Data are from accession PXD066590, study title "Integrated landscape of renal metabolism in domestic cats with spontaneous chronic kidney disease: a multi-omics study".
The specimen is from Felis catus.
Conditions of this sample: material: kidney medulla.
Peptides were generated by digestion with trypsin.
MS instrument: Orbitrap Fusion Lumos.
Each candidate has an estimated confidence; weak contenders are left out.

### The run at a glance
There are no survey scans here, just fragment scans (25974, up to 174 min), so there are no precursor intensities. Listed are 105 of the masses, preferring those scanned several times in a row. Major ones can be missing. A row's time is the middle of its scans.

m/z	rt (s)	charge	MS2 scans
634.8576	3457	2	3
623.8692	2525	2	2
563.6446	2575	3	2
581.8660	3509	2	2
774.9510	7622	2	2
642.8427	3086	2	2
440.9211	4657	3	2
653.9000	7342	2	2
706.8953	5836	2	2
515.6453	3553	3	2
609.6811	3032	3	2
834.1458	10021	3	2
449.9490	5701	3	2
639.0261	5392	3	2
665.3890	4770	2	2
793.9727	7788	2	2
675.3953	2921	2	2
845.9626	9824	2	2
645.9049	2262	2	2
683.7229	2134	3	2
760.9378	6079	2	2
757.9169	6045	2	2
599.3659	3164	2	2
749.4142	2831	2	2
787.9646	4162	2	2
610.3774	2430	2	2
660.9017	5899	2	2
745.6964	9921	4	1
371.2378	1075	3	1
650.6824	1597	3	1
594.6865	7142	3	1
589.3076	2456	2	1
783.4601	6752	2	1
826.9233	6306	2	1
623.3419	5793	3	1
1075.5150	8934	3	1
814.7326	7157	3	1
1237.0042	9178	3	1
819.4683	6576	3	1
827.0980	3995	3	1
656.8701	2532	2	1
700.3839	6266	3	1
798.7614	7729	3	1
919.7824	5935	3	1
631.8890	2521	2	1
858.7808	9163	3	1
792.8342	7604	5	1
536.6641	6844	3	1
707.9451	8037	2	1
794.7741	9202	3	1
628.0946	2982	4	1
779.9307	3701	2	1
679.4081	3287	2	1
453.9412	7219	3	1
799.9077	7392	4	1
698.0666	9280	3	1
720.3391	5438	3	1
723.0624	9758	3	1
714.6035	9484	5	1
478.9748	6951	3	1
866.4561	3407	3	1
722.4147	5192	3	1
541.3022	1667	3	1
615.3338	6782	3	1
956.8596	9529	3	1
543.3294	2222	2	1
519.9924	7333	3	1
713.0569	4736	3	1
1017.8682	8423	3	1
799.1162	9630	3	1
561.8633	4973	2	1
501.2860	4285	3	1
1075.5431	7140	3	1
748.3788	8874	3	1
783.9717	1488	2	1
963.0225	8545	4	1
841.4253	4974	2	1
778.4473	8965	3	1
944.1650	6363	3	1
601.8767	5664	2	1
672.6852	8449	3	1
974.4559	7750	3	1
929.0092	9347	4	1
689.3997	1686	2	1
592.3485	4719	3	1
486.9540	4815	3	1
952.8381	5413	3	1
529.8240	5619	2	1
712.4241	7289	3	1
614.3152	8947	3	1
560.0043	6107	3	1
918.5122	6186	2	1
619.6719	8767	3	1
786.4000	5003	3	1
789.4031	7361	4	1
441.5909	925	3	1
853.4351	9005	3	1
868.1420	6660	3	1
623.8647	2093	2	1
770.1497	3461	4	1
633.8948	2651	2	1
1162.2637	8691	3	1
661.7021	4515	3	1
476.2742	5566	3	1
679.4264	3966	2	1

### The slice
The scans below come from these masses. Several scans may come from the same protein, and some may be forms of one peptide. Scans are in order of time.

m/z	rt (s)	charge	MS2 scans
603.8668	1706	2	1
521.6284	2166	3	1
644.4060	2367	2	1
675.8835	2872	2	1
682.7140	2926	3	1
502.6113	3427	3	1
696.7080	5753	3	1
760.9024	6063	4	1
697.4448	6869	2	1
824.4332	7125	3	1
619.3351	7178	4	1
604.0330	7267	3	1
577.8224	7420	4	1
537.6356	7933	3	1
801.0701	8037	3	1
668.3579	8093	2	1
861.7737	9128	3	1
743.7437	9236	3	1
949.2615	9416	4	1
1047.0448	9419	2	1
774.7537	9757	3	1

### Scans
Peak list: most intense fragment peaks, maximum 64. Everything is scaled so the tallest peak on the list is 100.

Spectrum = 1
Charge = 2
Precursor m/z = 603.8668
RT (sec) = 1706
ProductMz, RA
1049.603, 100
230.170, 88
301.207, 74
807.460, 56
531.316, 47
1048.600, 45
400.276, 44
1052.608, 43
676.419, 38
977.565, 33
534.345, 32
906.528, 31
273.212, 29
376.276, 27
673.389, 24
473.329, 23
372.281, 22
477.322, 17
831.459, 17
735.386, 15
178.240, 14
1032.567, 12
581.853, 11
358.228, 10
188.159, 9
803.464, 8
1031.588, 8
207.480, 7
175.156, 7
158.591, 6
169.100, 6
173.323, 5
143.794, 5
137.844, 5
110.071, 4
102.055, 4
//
Peptide matches:
1. (+229.16)-AVMAAGTK(+229.16): 99%
From: Sarcosine dehydrogenase (SARDH, A0ABI7VTS0)
What each peak is:
230.17 tag ion
273.21 a1
301.21 b1
372.28 a2
376.28 y1
400.28 b2
477.32 y2
531.32 b3
534.35 y3
673.39 b5
676.42 y5
803.46 a7
807.46 y6
831.46 b7
906.53 y7

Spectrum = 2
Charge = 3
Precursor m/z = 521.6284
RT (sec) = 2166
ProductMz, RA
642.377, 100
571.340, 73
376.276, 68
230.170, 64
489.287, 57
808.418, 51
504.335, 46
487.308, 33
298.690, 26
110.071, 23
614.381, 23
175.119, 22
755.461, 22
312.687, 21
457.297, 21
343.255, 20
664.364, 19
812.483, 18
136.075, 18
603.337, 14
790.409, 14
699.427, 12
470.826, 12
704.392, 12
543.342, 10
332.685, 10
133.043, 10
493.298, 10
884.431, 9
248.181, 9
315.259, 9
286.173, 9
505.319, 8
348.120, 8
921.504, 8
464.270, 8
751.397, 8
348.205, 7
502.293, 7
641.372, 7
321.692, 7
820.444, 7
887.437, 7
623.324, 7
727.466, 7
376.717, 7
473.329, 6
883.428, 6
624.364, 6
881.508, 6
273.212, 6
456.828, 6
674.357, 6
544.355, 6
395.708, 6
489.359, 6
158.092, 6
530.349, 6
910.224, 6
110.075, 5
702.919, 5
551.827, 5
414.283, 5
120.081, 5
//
Peptide matches:
1. (+229.16)-LNNAIGSC(+57.02)QK(+229.16): 99%
From: 3-hydroxyisobutyryl-CoA hydrolase (HIBCH, A0ABI7ZCK7)
What each peak is:
133.04 Imm-C(cam)
230.17 tag ion
315.26 a1
332.69 y3²⁺
343.26 b1
376.28 y1
395.71 y5-H2O²⁺
457.30 b2
487.31 y2-NH3
504.34 y2
543.34 a3
571.34 b3
614.38 a4
624.36 b4-H2O
642.38 b4
664.36 y3
727.47 a5
751.40 y4
755.46 b5
790.41 y5-H2O
808.42 y5
812.48 b6
881.51 b7-H2O
921.50 y6

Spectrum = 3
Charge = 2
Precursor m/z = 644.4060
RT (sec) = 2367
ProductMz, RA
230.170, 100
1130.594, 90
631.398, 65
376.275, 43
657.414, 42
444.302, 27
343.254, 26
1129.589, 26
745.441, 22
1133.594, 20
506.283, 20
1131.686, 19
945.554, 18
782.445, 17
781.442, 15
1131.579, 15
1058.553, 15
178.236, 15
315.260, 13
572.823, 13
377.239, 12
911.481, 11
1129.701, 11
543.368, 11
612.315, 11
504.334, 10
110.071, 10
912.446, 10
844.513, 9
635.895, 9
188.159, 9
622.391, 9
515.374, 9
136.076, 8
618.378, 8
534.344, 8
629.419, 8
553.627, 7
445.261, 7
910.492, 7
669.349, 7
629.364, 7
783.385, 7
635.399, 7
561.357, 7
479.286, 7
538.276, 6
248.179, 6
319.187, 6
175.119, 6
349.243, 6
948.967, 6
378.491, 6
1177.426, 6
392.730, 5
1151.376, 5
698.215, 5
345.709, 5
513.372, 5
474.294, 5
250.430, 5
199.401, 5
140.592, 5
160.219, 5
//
Peptide matches:
1. (+229.16)-LTVNPGTK(+229.16): 99%
From: Poly [ADP-ribose] polymerase (PARP1, A0ABI7WKR3)
What each peak is:
230.17 tag ion
315.26 a1
343.25 b1
376.28 y1
444.30 b2
515.37 a3
534.34 y3
543.37 b3
629.42 a4
631.40 y4
635.40 p-H2O²⁺
635.90 p-NH3²⁺
657.41 b4
745.44 y5
844.51 y6
945.55 y7

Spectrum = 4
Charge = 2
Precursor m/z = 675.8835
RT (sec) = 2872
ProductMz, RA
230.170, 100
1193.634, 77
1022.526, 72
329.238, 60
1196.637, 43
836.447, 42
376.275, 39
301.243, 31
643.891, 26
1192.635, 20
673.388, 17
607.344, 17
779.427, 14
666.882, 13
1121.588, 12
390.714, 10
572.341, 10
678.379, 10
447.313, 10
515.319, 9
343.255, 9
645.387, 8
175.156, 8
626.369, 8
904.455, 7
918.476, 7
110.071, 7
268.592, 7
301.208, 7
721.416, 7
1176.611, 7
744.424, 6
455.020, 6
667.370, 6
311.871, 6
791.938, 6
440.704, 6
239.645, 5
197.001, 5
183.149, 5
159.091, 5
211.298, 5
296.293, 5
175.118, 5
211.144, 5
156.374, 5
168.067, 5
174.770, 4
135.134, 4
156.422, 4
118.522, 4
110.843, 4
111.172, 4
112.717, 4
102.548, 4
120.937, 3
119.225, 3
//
Peptide matches:
1. (+229.16)-VWGTAC(+57.02)AK(+229.16): 99%
From: 3'-phosphoadenosine 5'-phosphosulfate synthase 2 (PAPSS2, A0ABI7WD07)
What each peak is:
159.09 Imm-W
230.17 tag ion
301.24 a1
329.24 b1
376.28 y1
447.31 y2
515.32 b2
572.34 b3
607.34 y3
645.39 a4
666.88 p-H2O²⁺
667.37 p-NH3²⁺
673.39 b4
678.38 y4
744.42 b5
779.43 y5
836.45 y6
904.46 b6
1022.53 y7

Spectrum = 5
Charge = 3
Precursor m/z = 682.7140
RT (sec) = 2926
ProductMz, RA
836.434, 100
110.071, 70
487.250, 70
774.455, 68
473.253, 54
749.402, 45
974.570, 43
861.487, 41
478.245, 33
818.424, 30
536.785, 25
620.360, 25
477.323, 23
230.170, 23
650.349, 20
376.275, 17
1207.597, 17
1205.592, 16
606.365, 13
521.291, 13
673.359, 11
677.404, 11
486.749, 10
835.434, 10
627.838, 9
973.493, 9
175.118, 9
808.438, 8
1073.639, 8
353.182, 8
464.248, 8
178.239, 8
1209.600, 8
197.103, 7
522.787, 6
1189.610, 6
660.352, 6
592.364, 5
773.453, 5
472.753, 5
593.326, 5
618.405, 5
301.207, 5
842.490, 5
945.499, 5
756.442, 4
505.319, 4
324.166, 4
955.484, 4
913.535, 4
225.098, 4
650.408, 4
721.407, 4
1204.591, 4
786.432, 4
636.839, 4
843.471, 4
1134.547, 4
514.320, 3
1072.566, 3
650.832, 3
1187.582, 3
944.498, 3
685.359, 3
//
Peptide matches:
1. (+229.16)-AYGVESHVLSPAETK(+229.16): 99%
From: Sarcosine dehydrogenase (SARDH, A0ABI7VTS0)
What each peak is:
110.07 Imm-H
197.10 internal SH-CO
225.10 internal SH
230.17 tag ion
301.21 b1
324.17 internal SHV
376.28 y1
477.32 y2
478.25 b7-H2O²⁺
487.25 b7²⁺
521.29 b3
536.79 b8²⁺
592.36 a4
593.33 b9²⁺
606.37 y3
620.36 b4
627.84 b10-H2O²⁺
636.84 b10²⁺
677.40 y4
721.41 a5
749.40 b5
756.44 y5-H2O
774.46 y5
808.44 a6
818.42 b6-H2O
836.43 b6
843.47 y6-H2O
861.49 y6
945.50 a7
955.48 b7-H2O
973.49 b7
974.57 y7
1072.57 b8
1073.64 y8

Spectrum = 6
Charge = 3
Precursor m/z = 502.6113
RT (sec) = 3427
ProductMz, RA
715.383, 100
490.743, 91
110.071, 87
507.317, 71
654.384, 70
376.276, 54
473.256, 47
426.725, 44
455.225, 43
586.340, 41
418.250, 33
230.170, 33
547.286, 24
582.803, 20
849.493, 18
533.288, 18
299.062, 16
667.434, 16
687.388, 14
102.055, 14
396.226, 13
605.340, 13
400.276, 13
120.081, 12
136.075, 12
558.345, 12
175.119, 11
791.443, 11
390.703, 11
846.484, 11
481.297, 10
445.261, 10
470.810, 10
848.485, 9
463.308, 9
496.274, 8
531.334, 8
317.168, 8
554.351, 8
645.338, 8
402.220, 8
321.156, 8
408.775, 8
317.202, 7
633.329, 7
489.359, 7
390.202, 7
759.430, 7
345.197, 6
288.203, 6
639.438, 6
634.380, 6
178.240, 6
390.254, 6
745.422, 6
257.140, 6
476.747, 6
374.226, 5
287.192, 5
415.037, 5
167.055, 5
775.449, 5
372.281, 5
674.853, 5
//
Peptide matches:
1. (+229.16)-DGAIEHFMK(+229.16): 99%
From: Poly [ADP-ribose] polymerase (PARP1, A0ABI7WKR3)
What each peak is:
102.06 Imm-E
110.07 Imm-H
120.08 Imm-F
230.17 tag ion
317.20 a1
345.20 b1
374.23 a2
376.28 y1
396.23 y4²⁺
402.22 b2
426.73 b6²⁺
445.26 a3
473.26 b3
507.32 y2
558.35 a4
586.34 b4
654.38 y3
687.39 a5
715.38 b5
791.44 y4

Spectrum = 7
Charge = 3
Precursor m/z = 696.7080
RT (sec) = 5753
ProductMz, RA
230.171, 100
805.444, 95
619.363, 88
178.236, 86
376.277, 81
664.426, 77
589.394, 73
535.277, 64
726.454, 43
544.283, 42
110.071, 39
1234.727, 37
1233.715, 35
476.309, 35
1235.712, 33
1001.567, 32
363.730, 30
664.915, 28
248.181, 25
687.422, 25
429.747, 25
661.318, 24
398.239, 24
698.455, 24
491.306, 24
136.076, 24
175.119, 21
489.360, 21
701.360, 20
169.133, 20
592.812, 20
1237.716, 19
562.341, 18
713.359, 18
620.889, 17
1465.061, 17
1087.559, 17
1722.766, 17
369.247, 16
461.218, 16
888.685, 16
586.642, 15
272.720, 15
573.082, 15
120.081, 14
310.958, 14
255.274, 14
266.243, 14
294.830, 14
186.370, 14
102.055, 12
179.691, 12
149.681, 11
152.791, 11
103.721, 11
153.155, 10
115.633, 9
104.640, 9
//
Peptide matches:
1. (+229.16)-FVIHC(+57.02)NSPVWGADK(+229.16): 99%
From: Core histone macro-H2A (MACROH2A1, A0ABI7XPM0)
What each peak is:
110.07 Imm-H
120.08 Imm-F
230.17 tag ion
363.73 b4²⁺
376.28 y1
476.31 b2
491.31 y2
535.28 b7-H2O²⁺
544.28 b7²⁺
562.34 y3
589.39 b3
592.81 b8²⁺
619.36 y4
698.46 a4
726.45 b4
805.44 y5
1001.57 y7
1087.56 b7

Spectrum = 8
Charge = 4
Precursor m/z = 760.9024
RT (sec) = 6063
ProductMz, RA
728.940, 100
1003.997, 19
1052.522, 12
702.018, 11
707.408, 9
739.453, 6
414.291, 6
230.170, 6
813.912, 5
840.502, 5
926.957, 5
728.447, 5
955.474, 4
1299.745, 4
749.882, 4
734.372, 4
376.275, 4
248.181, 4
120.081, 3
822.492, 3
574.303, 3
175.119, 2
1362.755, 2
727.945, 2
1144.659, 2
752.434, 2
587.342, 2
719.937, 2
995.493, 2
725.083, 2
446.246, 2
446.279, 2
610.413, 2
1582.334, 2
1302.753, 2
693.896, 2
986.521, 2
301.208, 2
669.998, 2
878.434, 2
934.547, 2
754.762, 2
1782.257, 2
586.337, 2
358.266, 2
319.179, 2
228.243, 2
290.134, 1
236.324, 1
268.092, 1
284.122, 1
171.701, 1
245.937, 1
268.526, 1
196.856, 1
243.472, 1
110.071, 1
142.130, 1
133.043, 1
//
Peptide matches:
1. (+229.16)-ALPVETPPPGPEGAPSAPRPVPGAC(+57.02)FSR: 90%
From: Selenoprotein O (SELENOO, A0ABI7ZX50)
What each peak is:
120.08 Imm-F
133.04 Imm-C(cam)
175.12 y1
230.17 tag ion
284.12 internal GPE
301.21 b1
414.29 b2
610.41 b4
702.02 y21³⁺
734.37 y22³⁺
739.45 b5
749.88 y14²⁺
813.91 y16²⁺
822.49 b6-H2O
840.50 b6
878.43 y17²⁺
926.96 y18²⁺
955.47 y19²⁺
1004.00 y20²⁺
1052.52 y21²⁺

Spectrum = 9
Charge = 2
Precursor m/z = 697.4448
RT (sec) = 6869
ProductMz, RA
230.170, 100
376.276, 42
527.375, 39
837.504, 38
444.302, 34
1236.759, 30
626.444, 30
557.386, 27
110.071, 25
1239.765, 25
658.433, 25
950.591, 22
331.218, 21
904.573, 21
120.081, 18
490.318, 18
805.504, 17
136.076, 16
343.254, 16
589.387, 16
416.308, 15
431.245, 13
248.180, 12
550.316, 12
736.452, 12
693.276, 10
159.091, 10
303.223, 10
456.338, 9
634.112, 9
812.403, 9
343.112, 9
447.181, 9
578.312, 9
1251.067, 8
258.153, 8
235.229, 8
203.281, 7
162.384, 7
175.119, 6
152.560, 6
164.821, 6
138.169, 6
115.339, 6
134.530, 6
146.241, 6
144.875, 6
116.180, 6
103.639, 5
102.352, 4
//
Peptide matches:
1. (+229.16)-TLITFVNK(+229.16): 99%
From: Parvin alpha (PARVA, A0ABI7XCZ2)
What each peak is:
120.08 Imm-F
230.17 tag ion
303.22 a1
331.22 b1
376.28 y1
416.31 a2
444.30 b2
490.32 y2
557.39 b3
589.39 y3
658.43 b4
736.45 y4
805.50 b5
837.50 y5
904.57 b6
950.59 y6

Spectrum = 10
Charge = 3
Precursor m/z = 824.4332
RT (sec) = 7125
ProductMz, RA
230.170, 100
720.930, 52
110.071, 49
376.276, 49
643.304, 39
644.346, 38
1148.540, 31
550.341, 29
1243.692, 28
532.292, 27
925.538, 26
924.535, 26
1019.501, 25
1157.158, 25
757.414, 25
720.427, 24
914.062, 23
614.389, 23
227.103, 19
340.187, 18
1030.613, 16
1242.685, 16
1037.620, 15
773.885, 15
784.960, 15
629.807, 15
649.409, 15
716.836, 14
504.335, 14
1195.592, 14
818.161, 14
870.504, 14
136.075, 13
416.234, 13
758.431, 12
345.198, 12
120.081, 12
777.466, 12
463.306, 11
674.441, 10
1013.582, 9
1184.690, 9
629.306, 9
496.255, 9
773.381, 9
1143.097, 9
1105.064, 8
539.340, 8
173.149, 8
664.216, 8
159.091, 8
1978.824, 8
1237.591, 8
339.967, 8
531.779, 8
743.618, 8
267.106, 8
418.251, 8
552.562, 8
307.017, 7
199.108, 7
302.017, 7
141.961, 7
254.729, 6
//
Peptide matches:
1. (+229.16)-TSNPQFDEHFIFQVSSK(+229.16) isolated at M+2: 99%
From: C2 domain-containing protein (LOC101090552, A0ABI7WNX7)
What each peak is:
110.07 Imm-H
120.08 Imm-F
230.17 tag ion
376.28 y1
418.25 b2
463.31 y2
532.29 b3
550.34 y3
643.30 b9²⁺
649.41 y4
716.84 b10²⁺
757.41 b5
773.38 b11²⁺
773.89 b11²⁺ iso1
777.47 y5
924.54 y6
925.54 y6 iso1
1019.50 b7
1037.62 y7
1148.54 b8
1184.69 y8

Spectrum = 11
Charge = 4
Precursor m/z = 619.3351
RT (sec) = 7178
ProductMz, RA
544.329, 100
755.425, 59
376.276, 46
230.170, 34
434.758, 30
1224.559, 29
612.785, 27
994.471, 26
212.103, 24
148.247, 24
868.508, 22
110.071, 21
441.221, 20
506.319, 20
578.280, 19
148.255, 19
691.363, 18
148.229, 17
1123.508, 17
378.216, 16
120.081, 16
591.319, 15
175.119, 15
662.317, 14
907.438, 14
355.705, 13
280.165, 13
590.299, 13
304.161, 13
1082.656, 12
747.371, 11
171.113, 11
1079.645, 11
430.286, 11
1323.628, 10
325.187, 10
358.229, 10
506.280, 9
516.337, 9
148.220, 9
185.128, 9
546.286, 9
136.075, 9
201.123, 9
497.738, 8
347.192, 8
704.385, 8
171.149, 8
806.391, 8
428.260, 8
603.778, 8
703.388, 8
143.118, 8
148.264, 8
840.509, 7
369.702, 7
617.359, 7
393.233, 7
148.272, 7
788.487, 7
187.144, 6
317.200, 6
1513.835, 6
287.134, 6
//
Peptide matches:
1. (+229.16)-SLNPNLLAVVTESTDIHHER: 99%
From: ER membrane protein complex subunit 1 (EMC1, A0ABI7ZPV3)
What each peak is:
110.07 Imm-H
143.12 internal AV-CO
171.11 internal AV
175.12 y1
185.13 internal LA
201.12 internal VT
212.10 internal NP
230.17 tag ion
287.13 y2-NH3
304.16 y2
317.20 b1
325.19 internal LNP
430.29 b2
441.22 y3
497.74 y8²⁺
516.34 a3
544.33 b3
578.28 y4
603.78 y10-H2O²⁺
612.79 y10²⁺
662.32 y11²⁺
691.36 y5
747.37 y13²⁺
755.43 b5
806.39 y6
840.51 a6
868.51 b6
907.44 y7
994.47 y8
1123.51 y9
1224.56 y10
1323.63 y11

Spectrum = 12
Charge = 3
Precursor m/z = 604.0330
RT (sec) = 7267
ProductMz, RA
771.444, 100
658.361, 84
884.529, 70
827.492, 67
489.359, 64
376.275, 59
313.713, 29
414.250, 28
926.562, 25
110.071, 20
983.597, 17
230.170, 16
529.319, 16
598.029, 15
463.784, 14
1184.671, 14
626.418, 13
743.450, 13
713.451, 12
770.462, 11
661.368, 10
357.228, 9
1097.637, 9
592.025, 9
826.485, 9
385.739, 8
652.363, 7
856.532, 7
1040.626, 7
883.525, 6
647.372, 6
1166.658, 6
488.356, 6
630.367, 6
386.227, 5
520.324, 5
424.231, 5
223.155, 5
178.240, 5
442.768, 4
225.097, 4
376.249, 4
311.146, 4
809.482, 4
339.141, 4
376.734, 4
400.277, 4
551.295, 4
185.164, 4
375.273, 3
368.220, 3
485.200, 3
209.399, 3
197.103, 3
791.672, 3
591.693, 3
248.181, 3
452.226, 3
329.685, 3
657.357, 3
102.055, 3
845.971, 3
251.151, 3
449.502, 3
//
Peptide matches:
1. (+229.16)-GLEELLVGGSHLK(+229.16): 99%
From: VWFA domain-containing protein (COL6A1, A0ABI8AFY4)
What each peak is:
102.06 Imm-E
110.07 Imm-H
197.10 internal SH-CO
223.16 internal HL-CO
225.10 internal SH
230.17 tag ion
251.15 internal HL
313.71 y3²⁺
339.14 internal GGSH
357.23 y4²⁺
376.28 y1
376.73 y5-H2O²⁺
385.74 y5²⁺
400.28 b2
414.25 y6²⁺
463.78 y7²⁺
489.36 y2
520.32 y8²⁺
529.32 b3
598.03 p-H2O³⁺
626.42 y3
630.37 a4
652.36 b11-H2O²⁺
658.36 b4
661.37 b11²⁺
713.45 y4
743.45 a5
771.44 b5
809.48 y6-H2O
827.49 y6
856.53 a6
884.53 b6
926.56 y7
983.60 b7
1040.63 b8
1097.64 b9
1166.66 b10-H2O
1184.67 b10

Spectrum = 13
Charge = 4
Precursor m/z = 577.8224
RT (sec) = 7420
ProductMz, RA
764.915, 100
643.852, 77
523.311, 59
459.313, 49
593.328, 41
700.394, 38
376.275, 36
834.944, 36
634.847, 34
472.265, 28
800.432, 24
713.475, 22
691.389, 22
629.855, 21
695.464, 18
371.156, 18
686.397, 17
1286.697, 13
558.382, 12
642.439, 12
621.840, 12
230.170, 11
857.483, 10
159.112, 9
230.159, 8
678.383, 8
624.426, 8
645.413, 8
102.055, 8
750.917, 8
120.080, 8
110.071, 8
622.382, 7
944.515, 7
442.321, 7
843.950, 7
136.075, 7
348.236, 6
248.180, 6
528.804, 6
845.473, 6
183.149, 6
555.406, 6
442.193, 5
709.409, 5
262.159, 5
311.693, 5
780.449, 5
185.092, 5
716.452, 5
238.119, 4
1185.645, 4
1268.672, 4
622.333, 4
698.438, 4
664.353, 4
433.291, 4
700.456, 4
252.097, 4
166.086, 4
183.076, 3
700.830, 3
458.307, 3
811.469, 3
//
Peptide matches:
1. (+229.16)-TIRPMDIETIEASVM(+15.99)K(+229.16): 99%
From: Pyruvate dehydrogenase E1 component subunit beta (PDHB, A0ABI7YSZ8)
What each peak is:
102.06 Imm-E
230.16 y2-CH4SO²⁺
230.17 tag ion
262.16 y2²⁺
311.69 y3²⁺
376.28 y1
459.31 y2-CH4SO
472.27 b6²⁺
523.31 y2
528.80 b7²⁺
558.38 y3-CH4SO
593.33 b8²⁺
622.33 y14³⁺
622.38 y3
634.85 b9-H2O²⁺
643.85 b9²⁺
645.41 y4-CH4SO
700.39 b10²⁺
709.41 y4
716.45 y5-CH4SO
764.92 b11²⁺
780.45 y5
800.43 b12²⁺
811.47 b5-NH3
834.94 b13-H2O²⁺
843.95 b13²⁺
1185.65 b8
1286.70 b9

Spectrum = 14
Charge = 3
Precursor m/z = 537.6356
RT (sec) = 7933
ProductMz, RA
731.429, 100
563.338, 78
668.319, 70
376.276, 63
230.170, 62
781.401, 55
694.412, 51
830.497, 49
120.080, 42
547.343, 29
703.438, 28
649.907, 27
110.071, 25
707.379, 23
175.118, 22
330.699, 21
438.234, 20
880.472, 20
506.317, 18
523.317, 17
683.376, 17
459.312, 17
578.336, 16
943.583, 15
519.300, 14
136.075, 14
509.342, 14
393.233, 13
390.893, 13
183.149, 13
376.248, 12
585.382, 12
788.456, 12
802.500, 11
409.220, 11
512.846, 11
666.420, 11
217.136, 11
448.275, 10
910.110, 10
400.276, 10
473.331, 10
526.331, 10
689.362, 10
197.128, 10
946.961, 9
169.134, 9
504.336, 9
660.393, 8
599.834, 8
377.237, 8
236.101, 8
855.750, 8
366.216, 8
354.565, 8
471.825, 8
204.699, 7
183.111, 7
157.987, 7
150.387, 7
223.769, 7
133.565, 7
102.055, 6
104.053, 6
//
Peptide matches:
1. (+229.16)-YLGPAVLMQAYR: 99%
From: Succinate dehydrogenase [ubiquinone] iron-sulfur subunit, mitochondrial (SDHB, A0ABI7ZAK4)
What each peak is:
104.05 Imm-M
136.08 Imm-Y
175.12 y1
230.17 tag ion
393.23 b1
409.22 y3
506.32 b2
563.34 b3
660.39 b4
668.32 y5
703.44 a5
731.43 b5
781.40 y6
802.50 a6
830.50 b6
880.47 y7
943.58 b7
Likely co-fragmented peptide: (+229.16)-AFVFPIESDK(+229.16), charge 3, m/z 537.64; its peaks: y1 376.28, b2 448.28, b3 547.34, y3 578.34, b4 694.41, y4 707.38

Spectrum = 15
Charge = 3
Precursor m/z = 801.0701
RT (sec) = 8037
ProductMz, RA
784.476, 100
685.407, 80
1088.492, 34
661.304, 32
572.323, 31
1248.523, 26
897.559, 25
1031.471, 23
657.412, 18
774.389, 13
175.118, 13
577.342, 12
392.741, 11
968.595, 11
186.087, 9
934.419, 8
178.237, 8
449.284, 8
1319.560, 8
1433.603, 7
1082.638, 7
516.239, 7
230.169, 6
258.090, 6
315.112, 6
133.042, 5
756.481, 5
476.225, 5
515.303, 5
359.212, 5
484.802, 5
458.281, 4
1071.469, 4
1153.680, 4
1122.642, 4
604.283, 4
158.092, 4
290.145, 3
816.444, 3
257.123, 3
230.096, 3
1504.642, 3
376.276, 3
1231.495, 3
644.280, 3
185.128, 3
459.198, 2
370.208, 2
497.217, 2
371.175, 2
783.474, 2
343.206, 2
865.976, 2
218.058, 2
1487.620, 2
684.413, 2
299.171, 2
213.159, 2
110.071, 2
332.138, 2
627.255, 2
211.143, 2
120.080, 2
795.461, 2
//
Peptide matches:
1. (+229.16)-EVGGIVLANAC(+57.02)GPC(+57.02)IGQWDR: 99%
From: Aconitate hydratase, mitochondrial (ACO2, A0ABI8ADN6)
What each peak is:
133.04 Imm-C(cam)
158.09 y1-NH3
175.12 y1
185.13 internal LA
186.09 internal AN
213.16 internal IV
218.06 internal C(+57.02)G
230.10 internal PC(+57.02)-CO
230.17 tag ion
257.12 internal ANA
258.09 internal PC(+57.02)
290.15 y2
299.17 internal LAN
315.11 internal C(+57.02)GP
359.21 b1
370.21 internal LANA
371.18 internal PC(+57.02)I
458.28 b2
459.20 y3-NH3
476.23 y3
515.30 b3
516.24 y8²⁺
572.32 b4
604.28 y4
644.28 y5-NH3
657.41 a5
661.30 y5
685.41 b5
756.48 a6
774.39 y6
784.48 b6
897.56 b7
934.42 y7
968.60 b8
1031.47 y8
1071.47 y9-NH3
1082.64 b9
1088.49 y9
1153.68 b10
1231.50 y10-NH3
1248.52 y10
1319.56 y11
1433.60 y12
1487.62 y13-NH3
1504.64 y13

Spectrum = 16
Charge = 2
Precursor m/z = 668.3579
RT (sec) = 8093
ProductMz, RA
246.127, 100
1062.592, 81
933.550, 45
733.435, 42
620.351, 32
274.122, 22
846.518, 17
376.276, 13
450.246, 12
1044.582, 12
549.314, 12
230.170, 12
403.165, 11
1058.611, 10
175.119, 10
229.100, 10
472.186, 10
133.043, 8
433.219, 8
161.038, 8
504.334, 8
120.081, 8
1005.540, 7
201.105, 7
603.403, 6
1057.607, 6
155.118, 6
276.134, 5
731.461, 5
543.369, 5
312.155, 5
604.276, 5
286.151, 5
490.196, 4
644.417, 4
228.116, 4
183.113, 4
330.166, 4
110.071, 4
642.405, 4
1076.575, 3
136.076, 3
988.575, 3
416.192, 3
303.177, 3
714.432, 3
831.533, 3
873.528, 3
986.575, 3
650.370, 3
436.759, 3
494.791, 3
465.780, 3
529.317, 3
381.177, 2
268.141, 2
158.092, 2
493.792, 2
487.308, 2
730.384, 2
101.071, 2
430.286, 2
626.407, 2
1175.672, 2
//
Peptide matches:
1. C(+57.02)IESLIAVFQR: 99%
From: Protein S100 (S100A11, A0ABI7ZF55)
What each peak is:
101.07 Imm-Q
120.08 Imm-F
133.04 a1
158.09 y1-NH3
175.12 y1
246.13 a2
274.12 b2
276.13 internal FQ
286.15 y2-NH3
303.18 y2
312.16 internal IES-H2O
330.17 internal IES
403.17 b3
433.22 y3-NH3
450.25 y3
472.19 b4-H2O
490.20 b4
549.31 y4
620.35 y5
733.44 y6
846.52 y7
933.55 y8
1044.58 y9-H2O
1062.59 y9
1175.67 y10

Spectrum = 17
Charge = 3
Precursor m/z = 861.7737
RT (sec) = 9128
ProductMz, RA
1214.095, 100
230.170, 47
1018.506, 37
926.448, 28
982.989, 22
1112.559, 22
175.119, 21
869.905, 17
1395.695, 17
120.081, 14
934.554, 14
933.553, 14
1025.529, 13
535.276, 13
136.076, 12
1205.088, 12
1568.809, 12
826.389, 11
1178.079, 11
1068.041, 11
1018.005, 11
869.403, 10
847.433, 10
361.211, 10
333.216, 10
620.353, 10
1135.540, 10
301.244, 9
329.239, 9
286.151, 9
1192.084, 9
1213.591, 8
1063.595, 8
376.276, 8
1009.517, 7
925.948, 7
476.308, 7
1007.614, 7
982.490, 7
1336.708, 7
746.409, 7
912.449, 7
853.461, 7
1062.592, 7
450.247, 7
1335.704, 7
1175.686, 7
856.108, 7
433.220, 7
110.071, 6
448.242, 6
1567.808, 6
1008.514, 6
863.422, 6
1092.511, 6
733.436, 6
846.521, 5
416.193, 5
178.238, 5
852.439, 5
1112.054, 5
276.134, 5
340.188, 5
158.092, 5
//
Against scan 16, the neutral mass is about 1247.60 Da heavier. Shared peaks include that scan's y1, y3, y5, y6, y7, y8, y9 and y10.
Peptide matches:
1. (+229.16)-MSSPTETERC(+57.02)IESLIAVFQR: 99%
From: Protein S100 (S100A11, A0ABI7ZF55)
What each peak is:
120.08 Imm-F
158.09 y1-NH3
175.12 y1
230.17 tag ion
286.15 y2-NH3
333.22 a1
361.21 b1
433.22 y3-NH3
448.24 b2
450.25 y3
535.28 b3
620.35 y5
733.44 y6
746.41 y12²⁺
846.52 y7
856.11 p-NH3³⁺
869.40 b13²⁺
869.91 b13²⁺ iso1
925.95 b14²⁺
933.55 y8
934.55 y8 iso1
982.49 b15²⁺
1018.01 b16²⁺
1062.59 y9
1063.60 y9 iso1
1092.51 b8
1112.05 y19²⁺
1175.69 y10
1335.70 y11
1336.71 y11 iso1

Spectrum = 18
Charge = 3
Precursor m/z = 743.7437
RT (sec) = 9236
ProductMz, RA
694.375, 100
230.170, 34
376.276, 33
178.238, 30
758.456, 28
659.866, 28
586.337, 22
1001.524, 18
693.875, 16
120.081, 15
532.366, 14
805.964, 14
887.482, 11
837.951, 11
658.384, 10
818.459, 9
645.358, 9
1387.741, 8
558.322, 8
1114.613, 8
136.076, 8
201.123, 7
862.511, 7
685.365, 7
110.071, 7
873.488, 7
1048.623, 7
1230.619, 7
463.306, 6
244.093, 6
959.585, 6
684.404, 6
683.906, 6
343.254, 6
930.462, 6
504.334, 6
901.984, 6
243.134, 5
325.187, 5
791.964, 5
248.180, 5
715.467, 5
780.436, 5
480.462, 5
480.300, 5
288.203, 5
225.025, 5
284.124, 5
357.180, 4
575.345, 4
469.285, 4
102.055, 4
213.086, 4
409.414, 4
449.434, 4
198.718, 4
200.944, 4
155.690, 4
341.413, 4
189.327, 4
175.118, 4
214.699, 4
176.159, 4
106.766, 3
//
Peptide matches:
1. (+229.16)-WAASLENLLEDPEGVK(+229.16): 99%
From: RGS domain-containing protein (RGS10, A0ABI7WX82)
What each peak is:
102.06 Imm-E
230.17 tag ion
284.12 internal PEG
357.18 internal LEN
376.28 y1
532.37 y3
558.32 b3
645.36 b4
758.46 y5
873.49 y6
887.48 b6
1001.52 b7
1114.61 b8

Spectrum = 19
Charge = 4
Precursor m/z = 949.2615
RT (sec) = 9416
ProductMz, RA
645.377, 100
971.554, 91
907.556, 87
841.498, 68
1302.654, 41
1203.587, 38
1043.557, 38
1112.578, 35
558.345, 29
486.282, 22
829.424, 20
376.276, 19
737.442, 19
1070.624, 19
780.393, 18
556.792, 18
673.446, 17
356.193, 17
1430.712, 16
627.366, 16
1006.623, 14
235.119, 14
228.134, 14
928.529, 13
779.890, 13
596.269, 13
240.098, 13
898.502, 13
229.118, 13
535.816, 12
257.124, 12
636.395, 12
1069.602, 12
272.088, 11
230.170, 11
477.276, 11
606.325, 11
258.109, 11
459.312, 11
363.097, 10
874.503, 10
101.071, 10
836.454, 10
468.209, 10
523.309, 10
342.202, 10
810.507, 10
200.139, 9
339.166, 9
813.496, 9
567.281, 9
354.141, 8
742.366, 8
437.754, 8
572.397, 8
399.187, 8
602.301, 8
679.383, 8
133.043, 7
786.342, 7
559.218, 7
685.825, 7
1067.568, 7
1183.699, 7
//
Peptide matches:
1. (+229.16)-TNLSPVSDC(+57.02)VQQVVELLQEQNIVPHTIM(+15.99)K(+229.16): 99%
From: 3'-phosphoadenosine 5'-phosphosulfate synthase 2 (PAPSS2, A0ABI7WD07)
What each peak is:
101.07 Imm-Q
133.04 Imm-C(cam)
200.14 internal NL-CO
228.13 internal NL
229.12 internal VE
230.17 tag ion
235.12 internal PH
240.10 internal QE-H2O
257.12 internal QQ
258.11 internal QE
342.20 internal VEL
356.19 internal VQQ
363.10 internal SDC(+57.02)
376.28 y1
399.19 internal PVSD
437.75 y5²⁺
459.31 y2-CH4SO
477.28 y6-H2O²⁺
486.28 y6²⁺
523.31 y2
535.82 y7²⁺
558.35 b3
559.22 internal PVSDC(+57.02)
572.40 y3-CH4SO
627.37 b4-H2O
636.40 y3
645.38 b4
673.45 y4-CH4SO
737.44 y4
810.51 y5-CH4SO
841.50 b6
874.50 y5
898.50 y13²⁺
907.56 y6-CH4SO
928.53 b7
971.55 y6
1006.62 y7-CH4SO
1043.56 b8
1070.62 y7
1183.70 y8
1203.59 b9
1302.65 b10
1430.71 b11

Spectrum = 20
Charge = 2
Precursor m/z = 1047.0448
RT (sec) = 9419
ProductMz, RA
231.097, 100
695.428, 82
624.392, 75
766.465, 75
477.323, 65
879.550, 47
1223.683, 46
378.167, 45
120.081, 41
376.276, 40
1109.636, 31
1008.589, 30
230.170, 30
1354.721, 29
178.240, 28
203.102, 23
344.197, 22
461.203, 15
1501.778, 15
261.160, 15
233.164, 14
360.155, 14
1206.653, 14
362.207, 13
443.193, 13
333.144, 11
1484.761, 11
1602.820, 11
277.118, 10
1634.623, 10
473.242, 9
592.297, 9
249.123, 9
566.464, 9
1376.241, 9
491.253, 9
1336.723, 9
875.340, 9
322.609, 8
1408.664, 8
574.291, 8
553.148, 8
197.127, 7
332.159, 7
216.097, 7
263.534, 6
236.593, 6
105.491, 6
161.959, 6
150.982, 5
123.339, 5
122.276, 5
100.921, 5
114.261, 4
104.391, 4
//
Peptide matches:
1. TEFLTFMNTELAAFTK(+229.16): 99%
From: Protein S100 (S100A11, A0ABI7ZF55)
What each peak is:
120.08 Imm-F
203.10 a2
216.10 internal NT
230.17 tag ion
231.10 b2
233.16 internal FL-CO
249.12 internal TF
261.16 internal FL
277.12 internal EF
344.20 internal FLT-H2O
360.16 b3-H2O
362.21 internal FLT
376.28 y1
378.17 b3
473.24 b4-H2O
477.32 y2
491.25 b4
574.29 b5-H2O
592.30 b5
624.39 y3
695.43 y4
766.47 y5
879.55 y6
1008.59 y7
1109.64 y8
1206.65 y9-NH3
1223.68 y9
1336.72 y10-H2O
1354.72 y10
1484.76 y11-NH3
1501.78 y11

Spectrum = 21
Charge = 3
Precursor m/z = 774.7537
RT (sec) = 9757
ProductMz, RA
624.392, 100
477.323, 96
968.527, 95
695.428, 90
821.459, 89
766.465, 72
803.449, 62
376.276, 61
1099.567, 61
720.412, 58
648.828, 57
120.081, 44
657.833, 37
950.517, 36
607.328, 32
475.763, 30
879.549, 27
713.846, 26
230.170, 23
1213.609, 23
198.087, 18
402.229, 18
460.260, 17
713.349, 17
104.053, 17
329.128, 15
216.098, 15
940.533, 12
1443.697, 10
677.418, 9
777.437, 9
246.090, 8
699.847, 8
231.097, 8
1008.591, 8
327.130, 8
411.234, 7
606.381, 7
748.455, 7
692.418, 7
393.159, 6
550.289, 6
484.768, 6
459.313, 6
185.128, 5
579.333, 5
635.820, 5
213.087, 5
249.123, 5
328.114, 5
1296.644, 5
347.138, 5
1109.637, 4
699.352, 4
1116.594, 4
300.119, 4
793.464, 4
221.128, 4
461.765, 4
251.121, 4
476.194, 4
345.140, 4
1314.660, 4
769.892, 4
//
Relative to scan 20, the neutral mass is about 229.16 Da heavier. Recurring here: that scan's y1, y2, y3, y4, y5, y6, y7 and y8. Shifted by that mass: that scan's b2 to 460.26, b3 to 607.33, b4 to 720.41, b5 to 821.46.
Peptide matches:
1. (+229.16)-TEFLTFMNTELAAFTK(+229.16): 99%
From: Protein S100 (S100A11, A0ABI7ZF55)
What each peak is:
104.05 Imm-M
120.08 Imm-F
185.13 internal LA
198.09 internal NT-H2O
213.09 internal TE-H2O
216.10 internal NT
221.13 internal TF-CO
230.17 tag ion
231.10 internal TE
246.09 internal MN
249.12 internal TF
327.13 internal NTE-H2O
329.13 internal MNT-H2O
345.14 internal NTE
347.14 internal MNT
376.28 y1
393.16 internal FMN
459.31 y2-H2O
460.26 b2
477.32 y2
579.33 a3
606.38 y3-H2O
607.33 b3
624.39 y3
677.42 y4-H2O
692.42 a4
695.43 y4
720.41 b4
748.46 y5-H2O
766.47 y5
793.46 a5
803.45 b5-H2O
821.46 b5
879.55 y6
940.53 a6
950.52 b6-H2O
968.53 b6
1008.59 y7
1099.57 b7
1109.64 y8
1213.61 b8
1296.64 b9-H2O
1314.66 b9
1443.70 b10

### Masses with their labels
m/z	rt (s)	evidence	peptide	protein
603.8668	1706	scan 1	(+229.16)-AVMAAGTK(+229.16)	SARDH
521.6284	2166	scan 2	(+229.16)-LNNAIGSC(+57.02)QK(+229.16)	HIBCH
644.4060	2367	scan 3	(+229.16)-LTVNPGTK(+229.16)	PARP1
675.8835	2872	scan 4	(+229.16)-VWGTAC(+57.02)AK(+229.16)	PAPSS2
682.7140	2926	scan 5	(+229.16)-AYGVESHVLSPAETK(+229.16)	SARDH
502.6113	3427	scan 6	(+229.16)-DGAIEHFMK(+229.16)	PARP1
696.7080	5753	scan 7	(+229.16)-FVIHC(+57.02)NSPVWGADK(+229.16)	MACROH2A1
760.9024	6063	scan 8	(+229.16)-ALPVETPPPGPEGAPSAPRPVPGAC(+57.02)FSR	SELENOO
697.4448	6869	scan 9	(+229.16)-TLITFVNK(+229.16)	PARVA
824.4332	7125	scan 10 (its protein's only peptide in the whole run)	(+229.16)-TSNPQFDEHFIFQVSSK(+229.16) isolated at M+2	C2 domain-containing protein (A0ABI7WNX7) (rests on one peptide)
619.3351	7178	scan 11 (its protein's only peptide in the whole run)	(+229.16)-SLNPNLLAVVTESTDIHHER	EMC1 (rests on one peptide)
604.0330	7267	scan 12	(+229.16)-GLEELLVGGSHLK(+229.16)	COL6A1
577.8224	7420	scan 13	(+229.16)-TIRPMDIETIEASVM(+15.99)K(+229.16)	PDHB
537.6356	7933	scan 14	(+229.16)-YLGPAVLMQAYR	SDHB
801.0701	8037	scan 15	(+229.16)-EVGGIVLANAC(+57.02)GPC(+57.02)IGQWDR	ACO2
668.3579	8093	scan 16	C(+57.02)IESLIAVFQR	S100A11
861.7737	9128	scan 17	(+229.16)-MSSPTETERC(+57.02)IESLIAVFQR	S100A11
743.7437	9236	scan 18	(+229.16)-WAASLENLLEDPEGVK(+229.16)	RGS10
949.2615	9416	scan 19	(+229.16)-TNLSPVSDC(+57.02)VQQVVELLQEQNIVPHTIM(+15.99)K(+229.16)	PAPSS2
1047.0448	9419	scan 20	TEFLTFMNTELAAFTK(+229.16)	S100A11
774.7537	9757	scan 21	(+229.16)-TEFLTFMNTELAAFTK(+229.16)	S100A11

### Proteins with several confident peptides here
- Scans 1 and 5: 2 peptides of Sarcosine dehydrogenase (SARDH, A0ABI7VTS0). These scans cover residues 244-258 and 820-827 of its 988 residues.
- Scans 3 and 6: 2 peptides of Poly [ADP-ribose] polymerase (PARP1, A0ABI7WKR3). These scans cover residues 820-828 and 867-874 of its 1226 residues.
- Scans 4 and 19: 2 peptides of 3'-phosphoadenosine 5'-phosphosulfate synthase 2 (PAPSS2, A0ABI7WD07). These scans cover residues 205-233 and 356-363 of its 626 residues.
- Scans 16, 17, 20 and 21: 3 peptides of Protein S100 (S100A11, A0ABI7ZF55). These scans cover residues 4-23 and 37-52 of its 104 residues.